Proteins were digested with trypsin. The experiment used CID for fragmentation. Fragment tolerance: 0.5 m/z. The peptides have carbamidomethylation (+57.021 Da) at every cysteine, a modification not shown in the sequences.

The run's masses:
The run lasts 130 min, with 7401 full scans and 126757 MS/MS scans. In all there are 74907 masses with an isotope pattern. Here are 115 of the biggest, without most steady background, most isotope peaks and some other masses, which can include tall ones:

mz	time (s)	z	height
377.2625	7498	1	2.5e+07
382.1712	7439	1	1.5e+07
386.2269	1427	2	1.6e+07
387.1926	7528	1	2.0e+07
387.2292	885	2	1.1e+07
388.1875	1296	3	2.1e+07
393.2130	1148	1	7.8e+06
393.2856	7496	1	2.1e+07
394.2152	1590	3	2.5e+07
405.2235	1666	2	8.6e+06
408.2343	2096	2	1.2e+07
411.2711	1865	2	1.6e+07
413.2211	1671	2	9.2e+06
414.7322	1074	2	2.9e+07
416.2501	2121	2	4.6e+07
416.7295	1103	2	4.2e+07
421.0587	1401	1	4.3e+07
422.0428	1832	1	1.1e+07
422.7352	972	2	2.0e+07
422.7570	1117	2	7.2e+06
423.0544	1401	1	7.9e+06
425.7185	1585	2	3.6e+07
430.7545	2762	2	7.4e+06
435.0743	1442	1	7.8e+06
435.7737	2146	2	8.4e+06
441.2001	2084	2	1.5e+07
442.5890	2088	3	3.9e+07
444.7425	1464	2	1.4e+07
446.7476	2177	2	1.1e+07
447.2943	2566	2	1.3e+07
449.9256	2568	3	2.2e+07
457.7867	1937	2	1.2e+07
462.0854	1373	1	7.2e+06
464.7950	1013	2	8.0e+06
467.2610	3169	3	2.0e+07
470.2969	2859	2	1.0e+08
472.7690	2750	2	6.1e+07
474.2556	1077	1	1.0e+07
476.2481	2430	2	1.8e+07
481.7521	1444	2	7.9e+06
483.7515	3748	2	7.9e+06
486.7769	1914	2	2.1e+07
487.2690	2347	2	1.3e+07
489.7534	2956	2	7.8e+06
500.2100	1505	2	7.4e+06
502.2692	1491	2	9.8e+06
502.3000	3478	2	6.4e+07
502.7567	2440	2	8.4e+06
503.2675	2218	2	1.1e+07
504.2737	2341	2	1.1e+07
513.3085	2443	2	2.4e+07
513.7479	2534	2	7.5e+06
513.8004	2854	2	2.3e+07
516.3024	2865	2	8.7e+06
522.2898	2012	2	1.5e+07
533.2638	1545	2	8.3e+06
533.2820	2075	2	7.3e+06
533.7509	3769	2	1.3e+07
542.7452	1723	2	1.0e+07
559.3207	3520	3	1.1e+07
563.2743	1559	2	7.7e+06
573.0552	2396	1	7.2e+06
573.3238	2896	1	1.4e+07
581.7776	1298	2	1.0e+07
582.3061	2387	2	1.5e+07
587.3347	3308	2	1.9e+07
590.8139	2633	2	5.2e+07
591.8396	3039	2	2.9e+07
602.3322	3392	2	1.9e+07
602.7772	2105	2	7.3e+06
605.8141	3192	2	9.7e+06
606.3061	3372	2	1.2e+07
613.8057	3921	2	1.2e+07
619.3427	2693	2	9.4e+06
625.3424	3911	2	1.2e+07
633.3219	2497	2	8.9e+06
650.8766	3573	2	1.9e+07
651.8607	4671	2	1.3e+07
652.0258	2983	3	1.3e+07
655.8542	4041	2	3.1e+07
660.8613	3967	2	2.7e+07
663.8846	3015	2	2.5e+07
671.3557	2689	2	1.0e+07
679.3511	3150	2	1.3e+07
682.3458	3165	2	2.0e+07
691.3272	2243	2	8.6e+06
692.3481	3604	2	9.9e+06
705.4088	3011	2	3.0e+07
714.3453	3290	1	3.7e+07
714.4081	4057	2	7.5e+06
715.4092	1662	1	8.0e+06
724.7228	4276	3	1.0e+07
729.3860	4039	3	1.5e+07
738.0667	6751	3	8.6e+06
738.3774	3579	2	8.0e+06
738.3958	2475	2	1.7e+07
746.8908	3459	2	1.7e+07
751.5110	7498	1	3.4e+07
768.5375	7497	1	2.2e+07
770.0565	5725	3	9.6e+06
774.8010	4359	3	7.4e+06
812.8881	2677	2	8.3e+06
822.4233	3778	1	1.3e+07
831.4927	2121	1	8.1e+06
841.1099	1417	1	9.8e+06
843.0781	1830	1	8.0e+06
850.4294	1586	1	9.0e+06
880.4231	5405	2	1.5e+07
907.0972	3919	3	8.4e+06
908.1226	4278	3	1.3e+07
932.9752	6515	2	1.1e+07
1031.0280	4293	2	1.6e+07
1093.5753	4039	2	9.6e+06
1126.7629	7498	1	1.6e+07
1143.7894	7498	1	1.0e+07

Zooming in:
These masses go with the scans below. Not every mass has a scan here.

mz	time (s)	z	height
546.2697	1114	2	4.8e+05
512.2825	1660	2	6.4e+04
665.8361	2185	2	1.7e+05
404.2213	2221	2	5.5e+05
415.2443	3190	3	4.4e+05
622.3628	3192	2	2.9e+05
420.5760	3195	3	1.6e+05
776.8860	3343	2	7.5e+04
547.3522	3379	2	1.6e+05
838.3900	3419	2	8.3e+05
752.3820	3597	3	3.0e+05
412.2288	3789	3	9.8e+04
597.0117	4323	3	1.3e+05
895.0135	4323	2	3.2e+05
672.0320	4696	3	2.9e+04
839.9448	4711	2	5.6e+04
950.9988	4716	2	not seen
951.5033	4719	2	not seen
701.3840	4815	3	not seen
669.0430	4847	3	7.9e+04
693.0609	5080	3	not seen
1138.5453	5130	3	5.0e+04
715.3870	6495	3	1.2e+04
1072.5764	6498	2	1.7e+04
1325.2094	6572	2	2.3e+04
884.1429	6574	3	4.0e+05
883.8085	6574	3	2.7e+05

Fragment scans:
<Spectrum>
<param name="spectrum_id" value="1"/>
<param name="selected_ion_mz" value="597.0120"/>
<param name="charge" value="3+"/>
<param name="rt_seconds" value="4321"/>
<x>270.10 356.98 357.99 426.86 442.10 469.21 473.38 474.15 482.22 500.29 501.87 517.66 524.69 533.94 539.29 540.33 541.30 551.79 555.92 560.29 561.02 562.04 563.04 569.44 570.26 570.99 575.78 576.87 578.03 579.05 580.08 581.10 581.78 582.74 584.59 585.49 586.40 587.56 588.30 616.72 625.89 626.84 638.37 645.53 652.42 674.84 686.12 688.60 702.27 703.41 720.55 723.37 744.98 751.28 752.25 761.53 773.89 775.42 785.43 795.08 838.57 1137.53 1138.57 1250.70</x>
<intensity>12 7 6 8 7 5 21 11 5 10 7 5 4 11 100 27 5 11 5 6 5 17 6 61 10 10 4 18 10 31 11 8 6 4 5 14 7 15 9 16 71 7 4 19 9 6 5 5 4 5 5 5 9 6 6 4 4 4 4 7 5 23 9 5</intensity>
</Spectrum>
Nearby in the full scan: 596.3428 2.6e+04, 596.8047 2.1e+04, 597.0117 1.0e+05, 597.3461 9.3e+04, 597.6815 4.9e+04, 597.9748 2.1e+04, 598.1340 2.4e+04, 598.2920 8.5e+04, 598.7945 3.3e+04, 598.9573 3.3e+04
Peak labels: {"y5": 539.29, "y5^2": 270.10, "y6 +L": 652.42, "y8^2 +EA": 426.86, "y12^2": 645.53, "y15^2 +TGV": 773.89, "b5": 500.29, "b8 +QPL": 838.57, "b10^2 +VE": 533.94, "b11 +A": 1137.53, "b11^2": 569.44, "b12 +L": 1250.70, "b12^2": 625.89, "b5-18": 482.22, "y5+i": 540.33, "b11+i": 1138.57}
Top hit: ELTGVQPLVEALPPVAR
Assignment confidence: very high

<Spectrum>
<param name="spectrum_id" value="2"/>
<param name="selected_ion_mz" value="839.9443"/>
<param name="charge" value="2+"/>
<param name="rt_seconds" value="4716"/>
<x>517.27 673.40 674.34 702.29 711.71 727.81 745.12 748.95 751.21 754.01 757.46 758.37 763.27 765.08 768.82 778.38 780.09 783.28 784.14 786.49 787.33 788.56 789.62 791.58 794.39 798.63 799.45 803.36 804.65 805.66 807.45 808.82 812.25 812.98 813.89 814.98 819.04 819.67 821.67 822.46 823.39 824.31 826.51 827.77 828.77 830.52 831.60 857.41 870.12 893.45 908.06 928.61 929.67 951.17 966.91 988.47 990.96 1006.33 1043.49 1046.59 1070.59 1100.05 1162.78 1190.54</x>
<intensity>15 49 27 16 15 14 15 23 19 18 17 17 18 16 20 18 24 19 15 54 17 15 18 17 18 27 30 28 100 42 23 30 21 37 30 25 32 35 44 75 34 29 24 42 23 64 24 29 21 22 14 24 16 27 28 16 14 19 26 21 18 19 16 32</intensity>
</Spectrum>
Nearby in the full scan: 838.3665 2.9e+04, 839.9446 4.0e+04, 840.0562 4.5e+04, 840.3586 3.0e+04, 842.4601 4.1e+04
Peak labels: {"y5": 517.27, "y7 +GV": 673.40, "y8 +L": 786.49, "y9 +A": 857.41, "y10 +A": 928.61, "y11 +D": 1043.49, "y12 +F": 1190.54, "b7": 751.21, "b8 +A": 822.46, "b9 +A": 893.45, "b10 +L": 1006.33, "b10-18": 988.47, "precursor-18^2": 830.52, "y7+i": 674.34, "y8+i": 787.33, "b8+i": 823.39, "y10+i": 929.67}
Top hit: ISGACFDAALGVISGLK
Assignment confidence: very high

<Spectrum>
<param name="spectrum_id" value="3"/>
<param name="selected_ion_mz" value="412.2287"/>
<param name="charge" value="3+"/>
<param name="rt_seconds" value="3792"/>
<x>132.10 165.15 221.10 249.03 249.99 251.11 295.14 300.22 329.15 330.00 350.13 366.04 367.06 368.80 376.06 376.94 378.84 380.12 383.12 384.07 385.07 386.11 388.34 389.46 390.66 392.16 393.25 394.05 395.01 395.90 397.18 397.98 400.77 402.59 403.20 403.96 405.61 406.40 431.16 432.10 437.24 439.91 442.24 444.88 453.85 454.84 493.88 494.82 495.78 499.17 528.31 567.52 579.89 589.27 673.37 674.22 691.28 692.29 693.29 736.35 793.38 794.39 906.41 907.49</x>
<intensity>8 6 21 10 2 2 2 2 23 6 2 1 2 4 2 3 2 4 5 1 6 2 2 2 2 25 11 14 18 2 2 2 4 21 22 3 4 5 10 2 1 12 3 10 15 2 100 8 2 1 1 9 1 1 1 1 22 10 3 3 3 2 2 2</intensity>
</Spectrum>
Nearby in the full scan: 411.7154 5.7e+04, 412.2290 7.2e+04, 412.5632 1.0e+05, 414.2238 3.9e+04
Peak labels: {"y3 +PGR": 329.15, "y3^2": 165.15, "y4 +L": 442.24, "y6 +FF": 736.35, "y6^2": 368.80, "y8^2 +IH": 493.88, "y9^2 +F": 567.52, "b2 +TF": 249.03, "b6": 793.38, "b6^2": 397.18, "b7^2 +L": 453.85, "b6-18^2": 388.34, "b7-18^2": 444.88, "a2": 221.10, "precursor-18^3": 406.40, "b6+i": 794.39}
Top hit: TFIHFFLPGR
Assignment confidence: very high

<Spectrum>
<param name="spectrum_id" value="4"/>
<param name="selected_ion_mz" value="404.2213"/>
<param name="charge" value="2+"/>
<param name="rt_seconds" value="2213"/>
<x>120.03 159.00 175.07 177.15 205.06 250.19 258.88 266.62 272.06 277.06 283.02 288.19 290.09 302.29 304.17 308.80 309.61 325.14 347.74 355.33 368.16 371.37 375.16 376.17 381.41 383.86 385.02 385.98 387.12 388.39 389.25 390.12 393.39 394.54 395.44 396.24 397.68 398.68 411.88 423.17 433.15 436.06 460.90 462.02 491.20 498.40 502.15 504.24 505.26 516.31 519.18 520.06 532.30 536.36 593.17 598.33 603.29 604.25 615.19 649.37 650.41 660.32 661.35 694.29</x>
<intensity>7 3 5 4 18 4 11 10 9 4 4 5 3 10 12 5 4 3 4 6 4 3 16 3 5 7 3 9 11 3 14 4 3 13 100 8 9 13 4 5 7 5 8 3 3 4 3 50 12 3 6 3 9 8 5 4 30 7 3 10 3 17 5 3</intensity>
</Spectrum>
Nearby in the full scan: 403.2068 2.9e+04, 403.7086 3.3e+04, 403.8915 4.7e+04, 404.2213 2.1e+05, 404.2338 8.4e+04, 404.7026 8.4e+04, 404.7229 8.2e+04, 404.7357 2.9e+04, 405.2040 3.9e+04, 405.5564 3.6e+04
Peak labels: {"y1 +R": 175.07, "y2 +I": 288.19, "y3 +S": 375.16, "y4 +E": 504.24, "y5 +V": 603.29, "y5^2": 302.29, "y6 +G": 660.32, "b2 +FG": 205.06, "b3 +V": 304.17, "b4 +E": 433.15, "b5-18": 502.15, "b6-18": 615.19, "a2": 177.15, "precursor-18^2": 395.44, "y3+i": 376.17, "y4+i": 505.26, "y5+i": 604.25, "y6+i": 661.35}
Top hit: FGVESIR
Assignment confidence: high

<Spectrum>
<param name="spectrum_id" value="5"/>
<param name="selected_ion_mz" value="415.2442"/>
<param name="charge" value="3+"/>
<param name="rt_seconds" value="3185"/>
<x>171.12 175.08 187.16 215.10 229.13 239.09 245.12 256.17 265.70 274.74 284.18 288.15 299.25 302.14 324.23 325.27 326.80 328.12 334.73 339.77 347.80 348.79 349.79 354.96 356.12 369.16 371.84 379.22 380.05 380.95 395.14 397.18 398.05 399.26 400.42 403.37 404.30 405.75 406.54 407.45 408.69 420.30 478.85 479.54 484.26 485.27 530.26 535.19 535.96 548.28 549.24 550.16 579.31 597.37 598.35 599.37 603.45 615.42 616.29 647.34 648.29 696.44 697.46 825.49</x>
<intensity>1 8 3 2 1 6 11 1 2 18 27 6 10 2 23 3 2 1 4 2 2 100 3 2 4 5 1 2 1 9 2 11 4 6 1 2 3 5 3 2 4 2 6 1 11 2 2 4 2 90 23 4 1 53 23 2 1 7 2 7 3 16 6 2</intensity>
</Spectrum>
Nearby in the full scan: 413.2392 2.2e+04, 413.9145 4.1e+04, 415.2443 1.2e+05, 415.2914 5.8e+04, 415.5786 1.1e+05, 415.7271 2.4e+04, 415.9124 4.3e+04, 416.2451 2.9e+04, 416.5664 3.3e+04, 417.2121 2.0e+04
Peak labels: {"y1 +R": 175.08, "y2 +L": 288.15, "y4 +EM": 548.28, "y4^2": 274.74, "y5 +V": 647.34, "y5^2": 324.23, "y6^2 +L": 380.95, "b4": 484.26, "b5 +L": 597.37, "b5^2": 299.25, "b6 +V": 696.44, "b6^2": 348.79, "b7 +E": 825.49, "b8^2 +M": 478.85, "y4-18": 530.26, "b2-17": 239.09, "b4+i": 485.27, "y4+i": 549.24, "b5+i": 598.35, "y5+i": 648.29, "b6+i": 697.46}
Top hit: RVVELVEMLR
Assignment confidence: very high

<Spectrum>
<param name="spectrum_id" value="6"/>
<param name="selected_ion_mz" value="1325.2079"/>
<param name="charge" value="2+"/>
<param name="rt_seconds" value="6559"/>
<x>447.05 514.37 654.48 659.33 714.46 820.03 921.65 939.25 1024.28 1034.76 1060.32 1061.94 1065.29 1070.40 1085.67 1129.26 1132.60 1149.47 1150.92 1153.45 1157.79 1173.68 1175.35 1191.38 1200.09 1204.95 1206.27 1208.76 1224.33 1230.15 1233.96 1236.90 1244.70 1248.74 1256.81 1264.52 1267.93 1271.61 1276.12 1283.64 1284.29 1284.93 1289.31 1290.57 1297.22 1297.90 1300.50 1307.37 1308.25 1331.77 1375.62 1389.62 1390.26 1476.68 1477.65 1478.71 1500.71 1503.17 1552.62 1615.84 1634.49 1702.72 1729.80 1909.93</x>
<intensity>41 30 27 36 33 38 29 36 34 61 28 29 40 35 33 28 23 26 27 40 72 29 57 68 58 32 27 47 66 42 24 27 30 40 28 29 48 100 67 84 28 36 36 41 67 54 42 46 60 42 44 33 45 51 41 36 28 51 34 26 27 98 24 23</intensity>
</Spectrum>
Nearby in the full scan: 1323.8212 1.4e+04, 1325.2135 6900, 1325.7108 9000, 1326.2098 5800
Peak labels: {"y8": 921.65, "y10 +DL": 1149.47, "y12 +IL": 1375.62, "y13 +T": 1476.68, "b10": 1060.32, "b11 +I": 1173.68, "b14 +TIL": 1500.71, "b15 +D": 1615.84, "y10-17": 1132.60, "y11-18": 1244.70, "y13+i": 1477.65}
Top hit: AYPLADSQLTITILDLVQQAANYK
Assignment confidence: high

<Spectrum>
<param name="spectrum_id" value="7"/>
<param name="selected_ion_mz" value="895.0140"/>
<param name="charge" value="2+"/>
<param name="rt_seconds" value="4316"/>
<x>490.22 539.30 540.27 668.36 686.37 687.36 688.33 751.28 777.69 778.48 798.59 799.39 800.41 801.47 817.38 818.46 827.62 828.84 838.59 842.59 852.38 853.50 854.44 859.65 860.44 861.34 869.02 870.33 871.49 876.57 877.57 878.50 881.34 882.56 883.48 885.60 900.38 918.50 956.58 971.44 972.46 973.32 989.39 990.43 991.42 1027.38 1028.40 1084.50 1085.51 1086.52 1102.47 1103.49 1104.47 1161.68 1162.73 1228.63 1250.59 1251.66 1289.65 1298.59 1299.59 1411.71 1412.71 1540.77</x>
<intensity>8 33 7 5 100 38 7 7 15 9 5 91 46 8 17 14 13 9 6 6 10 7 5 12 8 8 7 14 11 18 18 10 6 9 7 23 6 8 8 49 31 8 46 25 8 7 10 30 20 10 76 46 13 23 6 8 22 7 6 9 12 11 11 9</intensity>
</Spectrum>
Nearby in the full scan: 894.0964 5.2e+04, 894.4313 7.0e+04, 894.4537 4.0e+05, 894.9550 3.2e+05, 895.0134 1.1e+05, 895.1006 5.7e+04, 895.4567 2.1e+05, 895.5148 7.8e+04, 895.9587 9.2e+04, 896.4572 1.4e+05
The same neutral mass as scan 1, at another charge and at about the same time. Shared peaks include that scan's b8, b12 and y5.
Peak labels: {"y5": 539.30, "y8 +EAL": 852.38, "y11 +PLV": 1161.68, "y12 +Q": 1289.65, "b8": 838.59, "b12": 1250.59, "y5+i": 540.27, "y11+i": 1162.73, "b12+i": 1251.66}
Top hit: ELTGVQPLVEALPPVAR
Assignment confidence: low

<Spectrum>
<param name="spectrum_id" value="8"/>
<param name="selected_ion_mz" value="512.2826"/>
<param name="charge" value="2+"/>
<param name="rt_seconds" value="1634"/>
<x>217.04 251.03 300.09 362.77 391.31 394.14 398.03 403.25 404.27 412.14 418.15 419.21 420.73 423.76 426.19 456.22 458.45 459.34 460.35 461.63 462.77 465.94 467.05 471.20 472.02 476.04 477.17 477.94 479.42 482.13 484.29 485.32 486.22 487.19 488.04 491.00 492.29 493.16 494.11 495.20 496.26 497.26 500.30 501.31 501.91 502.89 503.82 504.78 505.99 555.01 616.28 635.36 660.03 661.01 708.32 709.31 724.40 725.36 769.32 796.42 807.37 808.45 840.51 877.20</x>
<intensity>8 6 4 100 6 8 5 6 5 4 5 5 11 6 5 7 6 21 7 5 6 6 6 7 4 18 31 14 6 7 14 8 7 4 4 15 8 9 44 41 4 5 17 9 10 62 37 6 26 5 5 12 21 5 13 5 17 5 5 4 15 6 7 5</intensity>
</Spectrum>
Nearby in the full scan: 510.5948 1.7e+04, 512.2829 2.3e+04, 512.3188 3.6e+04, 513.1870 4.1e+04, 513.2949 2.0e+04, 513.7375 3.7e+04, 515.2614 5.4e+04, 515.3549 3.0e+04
Peak labels: -
Top hit: no reliable match

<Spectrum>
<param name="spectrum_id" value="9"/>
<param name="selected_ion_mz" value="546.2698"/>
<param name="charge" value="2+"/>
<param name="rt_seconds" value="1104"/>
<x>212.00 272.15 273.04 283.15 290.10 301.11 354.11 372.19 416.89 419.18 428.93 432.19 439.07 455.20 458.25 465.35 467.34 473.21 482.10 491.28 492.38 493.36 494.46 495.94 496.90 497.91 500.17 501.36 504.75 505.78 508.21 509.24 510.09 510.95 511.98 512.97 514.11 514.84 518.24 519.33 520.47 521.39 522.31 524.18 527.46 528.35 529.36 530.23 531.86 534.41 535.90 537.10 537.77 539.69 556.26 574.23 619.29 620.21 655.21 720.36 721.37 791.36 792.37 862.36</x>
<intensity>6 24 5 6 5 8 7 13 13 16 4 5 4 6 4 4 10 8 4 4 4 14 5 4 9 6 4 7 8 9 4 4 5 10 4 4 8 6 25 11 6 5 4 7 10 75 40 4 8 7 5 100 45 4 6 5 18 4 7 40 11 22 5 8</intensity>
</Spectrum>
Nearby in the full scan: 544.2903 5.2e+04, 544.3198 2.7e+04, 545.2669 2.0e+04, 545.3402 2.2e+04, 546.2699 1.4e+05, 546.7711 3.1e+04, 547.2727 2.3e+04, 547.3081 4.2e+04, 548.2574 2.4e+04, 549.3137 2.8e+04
Peak labels: {"y2 +DR": 290.10, "y3 +E": 419.18, "y4 +V": 518.24, "y5 +T": 619.29, "y6 +T": 720.36, "y7 +A": 791.36, "y8 +A": 862.36, "y9^2 +A": 467.34, "y10^2 +S": 510.95, "b4": 301.11, "b5 +A": 372.19, "b6 +T": 473.21, "b7 +T": 574.23, "y2-18": 272.15, "b3-18": 212.00, "b4-18": 283.15, "b5-18": 354.11, "b6-18": 455.20, "b7-18": 556.26, "precursor-18^2": 537.10, "y4+i": 519.33, "y5+i": 620.21, "y6+i": 721.37, "y7+i": 792.37}
Top hit: ASAAATTVEDR
Assignment confidence: very high

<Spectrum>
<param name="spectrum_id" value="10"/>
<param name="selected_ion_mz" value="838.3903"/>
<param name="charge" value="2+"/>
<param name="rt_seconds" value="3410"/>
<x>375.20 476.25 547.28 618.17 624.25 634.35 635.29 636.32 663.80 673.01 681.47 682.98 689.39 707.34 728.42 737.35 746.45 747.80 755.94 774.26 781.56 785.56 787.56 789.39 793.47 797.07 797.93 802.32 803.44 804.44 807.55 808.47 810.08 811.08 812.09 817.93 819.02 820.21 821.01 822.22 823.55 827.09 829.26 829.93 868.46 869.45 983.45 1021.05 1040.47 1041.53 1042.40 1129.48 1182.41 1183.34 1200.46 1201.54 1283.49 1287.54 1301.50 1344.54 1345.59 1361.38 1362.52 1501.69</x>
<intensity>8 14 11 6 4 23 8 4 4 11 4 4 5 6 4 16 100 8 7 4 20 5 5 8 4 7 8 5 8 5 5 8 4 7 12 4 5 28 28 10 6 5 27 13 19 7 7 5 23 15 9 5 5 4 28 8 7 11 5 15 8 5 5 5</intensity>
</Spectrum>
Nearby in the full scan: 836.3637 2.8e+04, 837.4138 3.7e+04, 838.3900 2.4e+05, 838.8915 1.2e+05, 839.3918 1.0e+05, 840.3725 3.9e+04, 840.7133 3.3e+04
Peak labels: {"y3 +SIR": 375.20, "y5 +AT": 547.28, "y6 +S": 634.35, "y8 +SF": 868.46, "y9 +D": 983.45, "y10 +G": 1040.47, "y12 +SC": 1287.54, "y13 +G": 1344.54, "y13^2": 673.01, "y14^2 +F": 746.45, "b11": 1129.48, "b13 +AT": 1301.50, "b15 +SI": 1501.69, "y14-18^2": 737.35, "b6-18": 618.17, "b13-18": 1283.49, "b5 or y4": 476.25, "y7 or y15^2": 781.56, "y11 or b12": 1200.46, "precursor-18^2": 829.26, "y6+i": 635.29, "y8+i": 869.45, "y10+i": 1041.53, "y13+i": 1345.59}
Top hit: LAFGSCGDSFSATSIR
Assignment confidence: very high

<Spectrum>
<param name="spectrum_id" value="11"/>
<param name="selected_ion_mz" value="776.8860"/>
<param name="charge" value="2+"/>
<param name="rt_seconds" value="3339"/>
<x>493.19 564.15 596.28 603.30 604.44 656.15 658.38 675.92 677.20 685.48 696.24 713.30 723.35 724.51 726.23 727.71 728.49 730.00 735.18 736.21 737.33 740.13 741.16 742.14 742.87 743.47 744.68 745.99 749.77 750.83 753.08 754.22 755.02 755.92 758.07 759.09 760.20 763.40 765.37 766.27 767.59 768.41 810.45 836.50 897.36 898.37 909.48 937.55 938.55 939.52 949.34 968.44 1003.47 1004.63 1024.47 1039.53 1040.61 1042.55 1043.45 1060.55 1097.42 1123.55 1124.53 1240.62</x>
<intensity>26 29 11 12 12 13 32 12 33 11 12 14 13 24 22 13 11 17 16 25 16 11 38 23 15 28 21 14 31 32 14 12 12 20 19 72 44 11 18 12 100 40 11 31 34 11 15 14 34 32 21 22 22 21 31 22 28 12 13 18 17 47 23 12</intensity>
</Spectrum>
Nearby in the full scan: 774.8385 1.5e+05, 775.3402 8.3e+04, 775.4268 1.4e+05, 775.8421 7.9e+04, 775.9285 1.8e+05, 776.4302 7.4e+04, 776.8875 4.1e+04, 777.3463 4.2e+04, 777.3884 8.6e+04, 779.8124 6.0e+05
Peak labels: {"y4": 493.19, "y5 +A": 564.15, "y6 +L": 677.20, "y8 +GY": 897.36, "y9 +A": 968.44, "y10 +E": 1097.42, "b6": 656.15, "b7 +G": 713.30, "b10 +YLA": 1060.55, "b7-17": 696.24, "b10-17": 1043.45, "precursor-18^2": 767.59, "y8+i": 898.37}
Top hit: ILNDEAGYLASCVK
Assignment confidence: very high

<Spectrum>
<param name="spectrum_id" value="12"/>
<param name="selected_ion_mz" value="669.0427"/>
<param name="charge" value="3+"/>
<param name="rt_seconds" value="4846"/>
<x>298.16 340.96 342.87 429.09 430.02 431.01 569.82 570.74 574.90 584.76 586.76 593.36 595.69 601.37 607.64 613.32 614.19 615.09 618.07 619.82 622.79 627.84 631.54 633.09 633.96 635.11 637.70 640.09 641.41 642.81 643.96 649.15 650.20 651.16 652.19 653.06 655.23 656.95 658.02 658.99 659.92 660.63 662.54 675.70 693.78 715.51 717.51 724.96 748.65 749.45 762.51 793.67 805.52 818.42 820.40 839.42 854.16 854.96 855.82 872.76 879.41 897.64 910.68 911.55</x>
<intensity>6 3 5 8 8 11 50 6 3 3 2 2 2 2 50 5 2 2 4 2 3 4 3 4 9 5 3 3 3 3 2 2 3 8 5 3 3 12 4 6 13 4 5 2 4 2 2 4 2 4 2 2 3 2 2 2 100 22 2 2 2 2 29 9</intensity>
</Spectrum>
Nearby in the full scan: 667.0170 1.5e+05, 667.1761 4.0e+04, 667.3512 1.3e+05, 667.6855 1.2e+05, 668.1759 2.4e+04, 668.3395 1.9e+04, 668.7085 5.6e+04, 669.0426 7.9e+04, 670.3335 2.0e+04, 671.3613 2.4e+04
Peak labels: {"y12^2": 656.95, "y16^2": 854.16, "y16^3": 569.82, "y17^2 +L": 910.68, "y17^3": 607.64, "b3 +AIL": 298.16}
Top hit: AILPIAISGLEHLTGVDER picked at isotope +1
Assignment confidence: low
Close rivals: AILPIALSGLEHLTGVDER picked at isotope +1, low
Mass alone cannot separate the I and L versions.

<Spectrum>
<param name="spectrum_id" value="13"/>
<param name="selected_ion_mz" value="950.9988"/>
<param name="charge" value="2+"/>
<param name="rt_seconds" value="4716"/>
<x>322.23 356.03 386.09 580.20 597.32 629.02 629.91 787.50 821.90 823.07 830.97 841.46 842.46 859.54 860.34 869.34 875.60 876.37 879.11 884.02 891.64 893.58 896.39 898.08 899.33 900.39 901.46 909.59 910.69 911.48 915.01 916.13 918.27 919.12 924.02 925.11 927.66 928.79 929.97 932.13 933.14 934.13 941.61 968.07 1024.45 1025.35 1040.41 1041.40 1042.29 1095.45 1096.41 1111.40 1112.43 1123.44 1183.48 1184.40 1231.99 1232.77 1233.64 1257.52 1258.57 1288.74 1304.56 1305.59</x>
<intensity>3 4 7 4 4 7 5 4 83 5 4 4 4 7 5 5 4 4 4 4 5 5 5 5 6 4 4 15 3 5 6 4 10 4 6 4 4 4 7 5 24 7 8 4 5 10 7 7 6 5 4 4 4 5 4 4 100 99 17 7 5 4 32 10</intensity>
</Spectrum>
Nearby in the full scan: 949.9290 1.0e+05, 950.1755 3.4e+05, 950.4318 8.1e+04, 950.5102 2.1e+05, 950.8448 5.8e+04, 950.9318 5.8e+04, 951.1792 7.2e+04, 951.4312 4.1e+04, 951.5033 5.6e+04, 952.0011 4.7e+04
Peak labels: -
Top hit: none found

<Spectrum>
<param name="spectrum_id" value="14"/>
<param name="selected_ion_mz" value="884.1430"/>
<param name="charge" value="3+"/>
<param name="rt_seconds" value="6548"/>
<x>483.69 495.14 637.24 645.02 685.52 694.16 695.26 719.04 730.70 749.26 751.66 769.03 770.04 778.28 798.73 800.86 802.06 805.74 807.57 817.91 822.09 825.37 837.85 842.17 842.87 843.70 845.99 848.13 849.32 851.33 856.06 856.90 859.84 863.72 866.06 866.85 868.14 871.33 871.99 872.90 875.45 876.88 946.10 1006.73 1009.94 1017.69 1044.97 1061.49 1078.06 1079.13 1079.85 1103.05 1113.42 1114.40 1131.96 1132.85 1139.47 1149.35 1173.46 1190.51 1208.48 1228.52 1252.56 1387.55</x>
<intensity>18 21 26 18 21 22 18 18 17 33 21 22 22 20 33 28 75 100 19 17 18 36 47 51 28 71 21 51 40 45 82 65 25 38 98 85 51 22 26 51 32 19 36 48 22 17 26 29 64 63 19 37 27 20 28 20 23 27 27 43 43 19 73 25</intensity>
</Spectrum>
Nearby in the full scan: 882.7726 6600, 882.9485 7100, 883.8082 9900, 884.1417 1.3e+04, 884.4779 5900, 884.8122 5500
Peak labels: {"y4": 495.14, "y10": 1149.35, "y15^2": 845.99, "y18^2 +SQL": 1009.94, "y20^2 +AD": 1103.05, "y22^2 +PL": 1208.48, "b11": 1173.46, "b13 +TI": 1387.55, "b20^2": 1078.06, "b23^2 +ANY": 1252.56, "b13-18^2": 685.52, "b16-18^2": 856.06, "y6 or b13^2": 694.16}
Top hit: AYPLADSQLTITILDLVQQAANYK picked at isotope +1
Assignment confidence: moderate

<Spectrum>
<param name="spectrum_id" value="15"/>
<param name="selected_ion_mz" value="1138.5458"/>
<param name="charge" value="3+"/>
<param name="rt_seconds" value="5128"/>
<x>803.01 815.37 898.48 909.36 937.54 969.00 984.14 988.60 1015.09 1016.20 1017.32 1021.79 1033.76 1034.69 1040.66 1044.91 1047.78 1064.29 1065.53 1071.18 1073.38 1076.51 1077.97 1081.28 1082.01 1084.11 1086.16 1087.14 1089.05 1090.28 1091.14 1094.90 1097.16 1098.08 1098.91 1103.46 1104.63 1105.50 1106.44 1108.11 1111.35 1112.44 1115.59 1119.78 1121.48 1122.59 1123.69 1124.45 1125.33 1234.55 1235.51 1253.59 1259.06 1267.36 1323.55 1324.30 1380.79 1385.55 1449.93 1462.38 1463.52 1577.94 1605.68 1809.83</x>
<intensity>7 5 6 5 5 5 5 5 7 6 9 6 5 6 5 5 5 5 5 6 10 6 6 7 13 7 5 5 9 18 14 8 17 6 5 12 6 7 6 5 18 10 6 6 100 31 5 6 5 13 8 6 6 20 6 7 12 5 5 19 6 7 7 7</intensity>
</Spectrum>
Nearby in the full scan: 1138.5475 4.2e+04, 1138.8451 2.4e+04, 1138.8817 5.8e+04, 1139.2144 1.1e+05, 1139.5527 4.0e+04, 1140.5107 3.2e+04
Peak labels: {"y11": 1121.48, "y12 +L": 1234.55, "y15^2 +PCL": 803.01, "y19^2": 1015.09, "y23^2": 1267.36, "y26^2 +YNI": 1462.38, "b11": 1385.55, "b15": 1809.83, "b18^2 +PCL": 1090.28, "y11-18": 1103.46, "y29-18^3": 1094.90, "y25^2 or b24-18^2": 1380.79, "y11-18+i": 1104.63, "y11+i": 1122.59, "y12+i": 1235.51}
Top hit: LFTEYNIDYIIHGDDPCLLPDGTDAYALAK
Assignment confidence: high

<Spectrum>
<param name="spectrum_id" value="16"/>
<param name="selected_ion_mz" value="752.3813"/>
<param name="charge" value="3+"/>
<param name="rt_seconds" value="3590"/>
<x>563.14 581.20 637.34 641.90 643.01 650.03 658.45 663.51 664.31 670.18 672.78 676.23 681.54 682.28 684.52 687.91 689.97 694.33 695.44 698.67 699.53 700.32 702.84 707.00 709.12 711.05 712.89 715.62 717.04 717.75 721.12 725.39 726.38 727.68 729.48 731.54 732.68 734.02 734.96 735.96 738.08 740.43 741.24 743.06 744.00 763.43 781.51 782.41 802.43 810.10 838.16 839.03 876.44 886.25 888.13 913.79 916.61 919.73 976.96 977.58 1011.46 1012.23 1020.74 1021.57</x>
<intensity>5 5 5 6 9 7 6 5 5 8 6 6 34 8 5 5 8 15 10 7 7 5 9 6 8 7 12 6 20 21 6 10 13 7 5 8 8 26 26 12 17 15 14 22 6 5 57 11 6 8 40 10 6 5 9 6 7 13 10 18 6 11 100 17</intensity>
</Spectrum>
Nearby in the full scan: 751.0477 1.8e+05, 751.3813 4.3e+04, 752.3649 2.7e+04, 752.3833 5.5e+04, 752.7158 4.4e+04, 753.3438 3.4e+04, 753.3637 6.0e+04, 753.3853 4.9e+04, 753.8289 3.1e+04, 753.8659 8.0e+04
Peak labels: {"y12^2": 681.54, "y13^2 +I": 738.08, "y15^2 +IS": 838.16, "y16^2 +Y": 919.73, "y17^2 +D": 976.96, "y18^2 +S": 1020.74, "b5": 581.20, "b8-18": 876.44, "b6 or b13^2": 694.33, "y14^2 or b7": 781.51}
Top hit: SQSDYISIPIEGPYKPAAYR
Assignment confidence: high

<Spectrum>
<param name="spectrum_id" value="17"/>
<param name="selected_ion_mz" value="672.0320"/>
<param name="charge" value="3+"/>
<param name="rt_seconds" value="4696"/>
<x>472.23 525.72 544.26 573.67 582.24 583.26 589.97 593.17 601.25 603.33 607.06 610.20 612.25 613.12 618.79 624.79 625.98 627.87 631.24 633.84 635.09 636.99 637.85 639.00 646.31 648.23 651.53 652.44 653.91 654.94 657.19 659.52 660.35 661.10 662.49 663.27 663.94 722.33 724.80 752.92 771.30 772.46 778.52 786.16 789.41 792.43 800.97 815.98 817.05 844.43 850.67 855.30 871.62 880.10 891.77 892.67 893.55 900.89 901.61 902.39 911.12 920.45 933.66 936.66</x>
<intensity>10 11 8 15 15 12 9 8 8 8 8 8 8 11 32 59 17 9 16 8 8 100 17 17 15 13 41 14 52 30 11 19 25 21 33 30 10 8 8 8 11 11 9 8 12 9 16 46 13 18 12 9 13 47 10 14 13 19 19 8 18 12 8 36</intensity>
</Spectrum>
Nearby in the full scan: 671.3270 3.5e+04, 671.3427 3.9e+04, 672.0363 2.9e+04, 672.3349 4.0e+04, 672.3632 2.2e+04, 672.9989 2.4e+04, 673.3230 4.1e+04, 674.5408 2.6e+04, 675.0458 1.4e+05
Peak labels: {"y5": 603.33, "y9^2": 525.72, "y10^2 +L": 582.24, "y11^2 +Q": 646.31, "y14^2 +PVL": 800.97, "y15^2 +S": 844.43, "b8": 850.67, "b12^2": 662.49}
Top hit: VLLSPVLQLMNDSNQSVR picked at isotope +1
Assignment confidence: low

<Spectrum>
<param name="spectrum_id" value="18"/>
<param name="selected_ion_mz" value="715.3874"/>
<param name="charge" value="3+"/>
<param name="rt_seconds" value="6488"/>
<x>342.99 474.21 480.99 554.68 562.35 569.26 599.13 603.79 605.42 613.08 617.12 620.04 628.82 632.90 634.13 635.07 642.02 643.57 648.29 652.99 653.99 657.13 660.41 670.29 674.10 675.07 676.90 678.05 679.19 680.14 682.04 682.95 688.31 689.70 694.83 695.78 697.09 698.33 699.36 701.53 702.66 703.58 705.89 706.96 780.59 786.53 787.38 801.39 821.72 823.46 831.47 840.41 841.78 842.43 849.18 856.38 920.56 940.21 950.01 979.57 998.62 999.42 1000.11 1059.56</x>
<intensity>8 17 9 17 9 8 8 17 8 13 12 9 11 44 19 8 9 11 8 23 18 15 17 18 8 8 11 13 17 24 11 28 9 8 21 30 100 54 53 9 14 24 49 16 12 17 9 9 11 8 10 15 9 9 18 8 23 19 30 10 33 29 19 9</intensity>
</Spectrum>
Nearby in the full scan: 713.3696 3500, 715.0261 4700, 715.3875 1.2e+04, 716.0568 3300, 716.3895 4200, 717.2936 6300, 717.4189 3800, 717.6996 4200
Peak labels: {"y4": 474.21, "y8": 920.56, "y12^2": 652.99, "b3 +NDL": 342.99, "b8": 840.41, "b12^2": 613.08, "b13^2 +A": 648.29, "b15^2 +EF": 786.53, "b18^2 +VDL": 950.01}
Top hit: NDLLDGVLPSTVAEFVDLVK
Assignment confidence: high

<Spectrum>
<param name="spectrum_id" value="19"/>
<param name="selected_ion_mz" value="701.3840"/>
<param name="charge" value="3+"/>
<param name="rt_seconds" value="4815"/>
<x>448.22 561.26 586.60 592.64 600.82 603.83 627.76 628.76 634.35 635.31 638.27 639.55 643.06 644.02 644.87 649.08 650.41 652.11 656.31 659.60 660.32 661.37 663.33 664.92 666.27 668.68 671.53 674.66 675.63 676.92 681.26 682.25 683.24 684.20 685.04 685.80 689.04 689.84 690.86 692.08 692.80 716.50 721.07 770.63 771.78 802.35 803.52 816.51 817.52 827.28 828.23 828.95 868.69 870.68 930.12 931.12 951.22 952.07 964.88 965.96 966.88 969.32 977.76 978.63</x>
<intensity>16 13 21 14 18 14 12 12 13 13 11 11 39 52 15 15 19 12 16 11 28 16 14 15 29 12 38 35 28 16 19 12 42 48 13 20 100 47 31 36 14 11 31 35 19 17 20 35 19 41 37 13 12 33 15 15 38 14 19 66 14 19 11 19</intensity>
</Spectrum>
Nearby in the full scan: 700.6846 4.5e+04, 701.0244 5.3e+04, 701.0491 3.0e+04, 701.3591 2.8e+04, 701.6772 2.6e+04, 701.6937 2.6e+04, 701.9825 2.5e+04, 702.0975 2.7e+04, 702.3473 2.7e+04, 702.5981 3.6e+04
Peak labels: {"y4": 448.22, "y5 +L": 561.26, "y6 +V": 660.32, "y8 +GV": 816.51, "y13^2": 674.66, "b8": 969.32, "b11^2 +SDL": 643.06, "b12^2 +G": 671.53, "b13^2 +V": 721.07, "b14^2 +V": 770.63, "b15^2 +L": 827.28, "b16^2 +S": 870.68, "b18^2 +TL": 977.76, "y8+i": 817.52}
Top hit: NIQHLFSESDLGVVLSTLK picked at isotope +2
Assignment confidence: very high

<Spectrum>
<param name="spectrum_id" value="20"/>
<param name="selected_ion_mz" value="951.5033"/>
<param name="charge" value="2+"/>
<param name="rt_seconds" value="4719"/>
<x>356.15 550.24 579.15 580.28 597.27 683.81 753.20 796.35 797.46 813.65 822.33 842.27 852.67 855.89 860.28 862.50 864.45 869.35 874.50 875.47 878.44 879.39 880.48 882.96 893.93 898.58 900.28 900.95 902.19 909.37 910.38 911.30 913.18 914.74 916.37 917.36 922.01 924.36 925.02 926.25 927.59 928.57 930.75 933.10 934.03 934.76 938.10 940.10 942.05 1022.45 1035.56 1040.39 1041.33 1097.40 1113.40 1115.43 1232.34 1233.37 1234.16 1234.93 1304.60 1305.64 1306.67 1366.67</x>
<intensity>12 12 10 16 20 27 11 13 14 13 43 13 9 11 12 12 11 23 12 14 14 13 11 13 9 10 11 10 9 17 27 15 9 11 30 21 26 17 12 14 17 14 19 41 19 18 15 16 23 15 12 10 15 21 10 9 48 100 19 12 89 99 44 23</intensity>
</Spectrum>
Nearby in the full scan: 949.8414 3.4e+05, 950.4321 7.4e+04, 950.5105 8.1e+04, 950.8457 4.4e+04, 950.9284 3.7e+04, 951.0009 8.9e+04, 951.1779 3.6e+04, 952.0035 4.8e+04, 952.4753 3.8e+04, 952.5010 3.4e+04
Peak labels: {"y4": 550.24, "y6 +MD": 796.35, "y7 +I": 909.37, "y8 +I": 1022.45, "y11 +PGQ": 1304.60, "b3 +IQN": 356.15, "b5 +LQ": 597.27, "b5-18": 579.15, "b5-17": 580.28, "precursor-18^2": 942.05}
Top hit: IQNLQPGQIIMDIDFR picked at isotope +1
Assignment confidence: moderate

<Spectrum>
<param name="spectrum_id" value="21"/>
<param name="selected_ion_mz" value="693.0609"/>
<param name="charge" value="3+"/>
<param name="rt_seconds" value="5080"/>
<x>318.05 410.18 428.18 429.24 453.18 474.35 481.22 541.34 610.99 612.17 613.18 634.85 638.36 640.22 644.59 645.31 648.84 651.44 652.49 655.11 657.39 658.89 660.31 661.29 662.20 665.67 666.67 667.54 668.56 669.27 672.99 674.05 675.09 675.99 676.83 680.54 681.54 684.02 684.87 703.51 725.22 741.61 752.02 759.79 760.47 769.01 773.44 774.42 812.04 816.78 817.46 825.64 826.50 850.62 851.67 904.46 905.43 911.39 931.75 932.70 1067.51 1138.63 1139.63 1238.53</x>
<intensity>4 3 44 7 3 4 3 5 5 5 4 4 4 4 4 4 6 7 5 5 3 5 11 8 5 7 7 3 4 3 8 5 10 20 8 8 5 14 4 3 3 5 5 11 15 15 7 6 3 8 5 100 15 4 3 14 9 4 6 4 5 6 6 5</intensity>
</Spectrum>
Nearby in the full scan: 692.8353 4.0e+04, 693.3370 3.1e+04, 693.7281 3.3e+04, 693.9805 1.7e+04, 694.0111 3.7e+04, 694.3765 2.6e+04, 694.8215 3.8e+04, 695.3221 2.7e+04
Peak labels: {"y4": 428.18, "y5 +L": 541.34, "b14^2": 769.01, "b15^2 +L": 825.64, "b14-18^2": 759.79, "b12-17^2 or b12-18^2": 660.31, "y4+i": 429.24}
Top hit: LVIDHLAQEFGLSLLPPSK
Assignment confidence: moderate

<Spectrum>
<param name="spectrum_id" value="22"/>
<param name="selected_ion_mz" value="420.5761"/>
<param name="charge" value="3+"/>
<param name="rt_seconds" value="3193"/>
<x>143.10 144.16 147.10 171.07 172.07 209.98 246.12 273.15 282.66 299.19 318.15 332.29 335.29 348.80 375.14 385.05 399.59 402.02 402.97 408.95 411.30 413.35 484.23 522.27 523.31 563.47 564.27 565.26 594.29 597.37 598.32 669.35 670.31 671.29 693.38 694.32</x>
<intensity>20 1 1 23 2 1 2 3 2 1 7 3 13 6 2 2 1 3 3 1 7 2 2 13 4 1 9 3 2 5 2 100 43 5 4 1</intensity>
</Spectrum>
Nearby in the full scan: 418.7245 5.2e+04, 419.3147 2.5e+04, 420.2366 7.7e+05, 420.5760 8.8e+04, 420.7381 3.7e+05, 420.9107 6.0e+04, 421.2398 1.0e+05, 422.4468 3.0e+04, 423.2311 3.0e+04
Peak labels: -
Top hit: none found

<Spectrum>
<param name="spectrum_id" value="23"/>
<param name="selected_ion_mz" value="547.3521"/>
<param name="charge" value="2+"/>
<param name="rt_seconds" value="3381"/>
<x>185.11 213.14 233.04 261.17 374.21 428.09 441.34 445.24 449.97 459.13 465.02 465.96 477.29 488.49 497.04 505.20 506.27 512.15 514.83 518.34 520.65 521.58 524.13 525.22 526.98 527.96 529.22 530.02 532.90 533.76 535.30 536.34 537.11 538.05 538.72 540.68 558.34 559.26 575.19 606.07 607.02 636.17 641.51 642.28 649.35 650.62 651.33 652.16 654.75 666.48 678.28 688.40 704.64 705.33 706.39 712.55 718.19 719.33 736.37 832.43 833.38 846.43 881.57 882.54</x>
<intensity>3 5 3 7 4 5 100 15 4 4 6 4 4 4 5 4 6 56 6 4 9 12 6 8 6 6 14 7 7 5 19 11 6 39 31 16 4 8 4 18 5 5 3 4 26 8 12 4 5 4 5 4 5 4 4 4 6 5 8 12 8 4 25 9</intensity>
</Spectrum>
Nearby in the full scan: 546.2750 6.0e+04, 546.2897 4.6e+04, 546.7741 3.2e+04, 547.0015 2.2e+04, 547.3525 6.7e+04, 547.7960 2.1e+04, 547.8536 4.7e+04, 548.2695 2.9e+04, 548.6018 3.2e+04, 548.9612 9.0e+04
Peak labels: {"y2 +NK": 261.17, "y4 +SP": 445.24, "y5 +L": 558.34, "y8 +PLL": 881.57, "y8^2": 441.34, "b2 +LV": 213.14, "b6": 649.35, "b7 +S": 736.37, "b5-18": 518.34, "a2": 185.11, "precursor-18^2": 538.05, "y8+i": 882.54}
Top hit: LVPLLLSPNK
Assignment confidence: very high

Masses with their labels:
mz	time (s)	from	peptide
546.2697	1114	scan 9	ASAAATTVEDR
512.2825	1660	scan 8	not assigned
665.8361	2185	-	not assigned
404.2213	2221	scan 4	FGVESIR
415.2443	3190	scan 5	RVVELVEMLR
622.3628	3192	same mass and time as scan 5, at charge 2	RVVELVEMLR
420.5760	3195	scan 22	not assigned
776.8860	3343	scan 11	ILNDEAGYLASCVK
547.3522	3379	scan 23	LVPLLLSPNK
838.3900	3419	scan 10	LAFGSCGDSFSATSIR
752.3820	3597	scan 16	SQSDYISIPIEGPYKPAAYR
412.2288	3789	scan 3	TFIHFFLPGR
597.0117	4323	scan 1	ELTGVQPLVEALPPVAR
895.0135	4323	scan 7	ELTGVQPLVEALPPVAR (uncertain)
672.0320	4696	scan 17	VLLSPVLQLMNDSNQSVR picked at isotope +1 (uncertain)
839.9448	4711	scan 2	ISGACFDAALGVISGLK
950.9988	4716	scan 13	not assigned
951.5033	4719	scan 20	IQNLQPGQIIMDIDFR picked at isotope +1 (uncertain)
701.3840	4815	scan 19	NIQHLFSESDLGVVLSTLK picked at isotope +2
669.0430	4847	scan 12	AILPIAISGLEHLTGVDER picked at isotope +1 (I or L uncertain)
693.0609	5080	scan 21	LVIDHLAQEFGLSLLPPSK (uncertain)
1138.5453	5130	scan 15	LFTEYNIDYIIHGDDPCLLPDGTDAYALAK
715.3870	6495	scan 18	NDLLDGVLPSTVAEFVDLVK
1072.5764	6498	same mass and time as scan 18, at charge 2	NDLLDGVLPSTVAEFVDLVK
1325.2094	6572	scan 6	AYPLADSQLTITILDLVQQAANYK
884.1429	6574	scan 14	AYPLADSQLTITILDLVQQAANYK picked at isotope +1 (uncertain)
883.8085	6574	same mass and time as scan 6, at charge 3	AYPLADSQLTITILDLVQQAANYK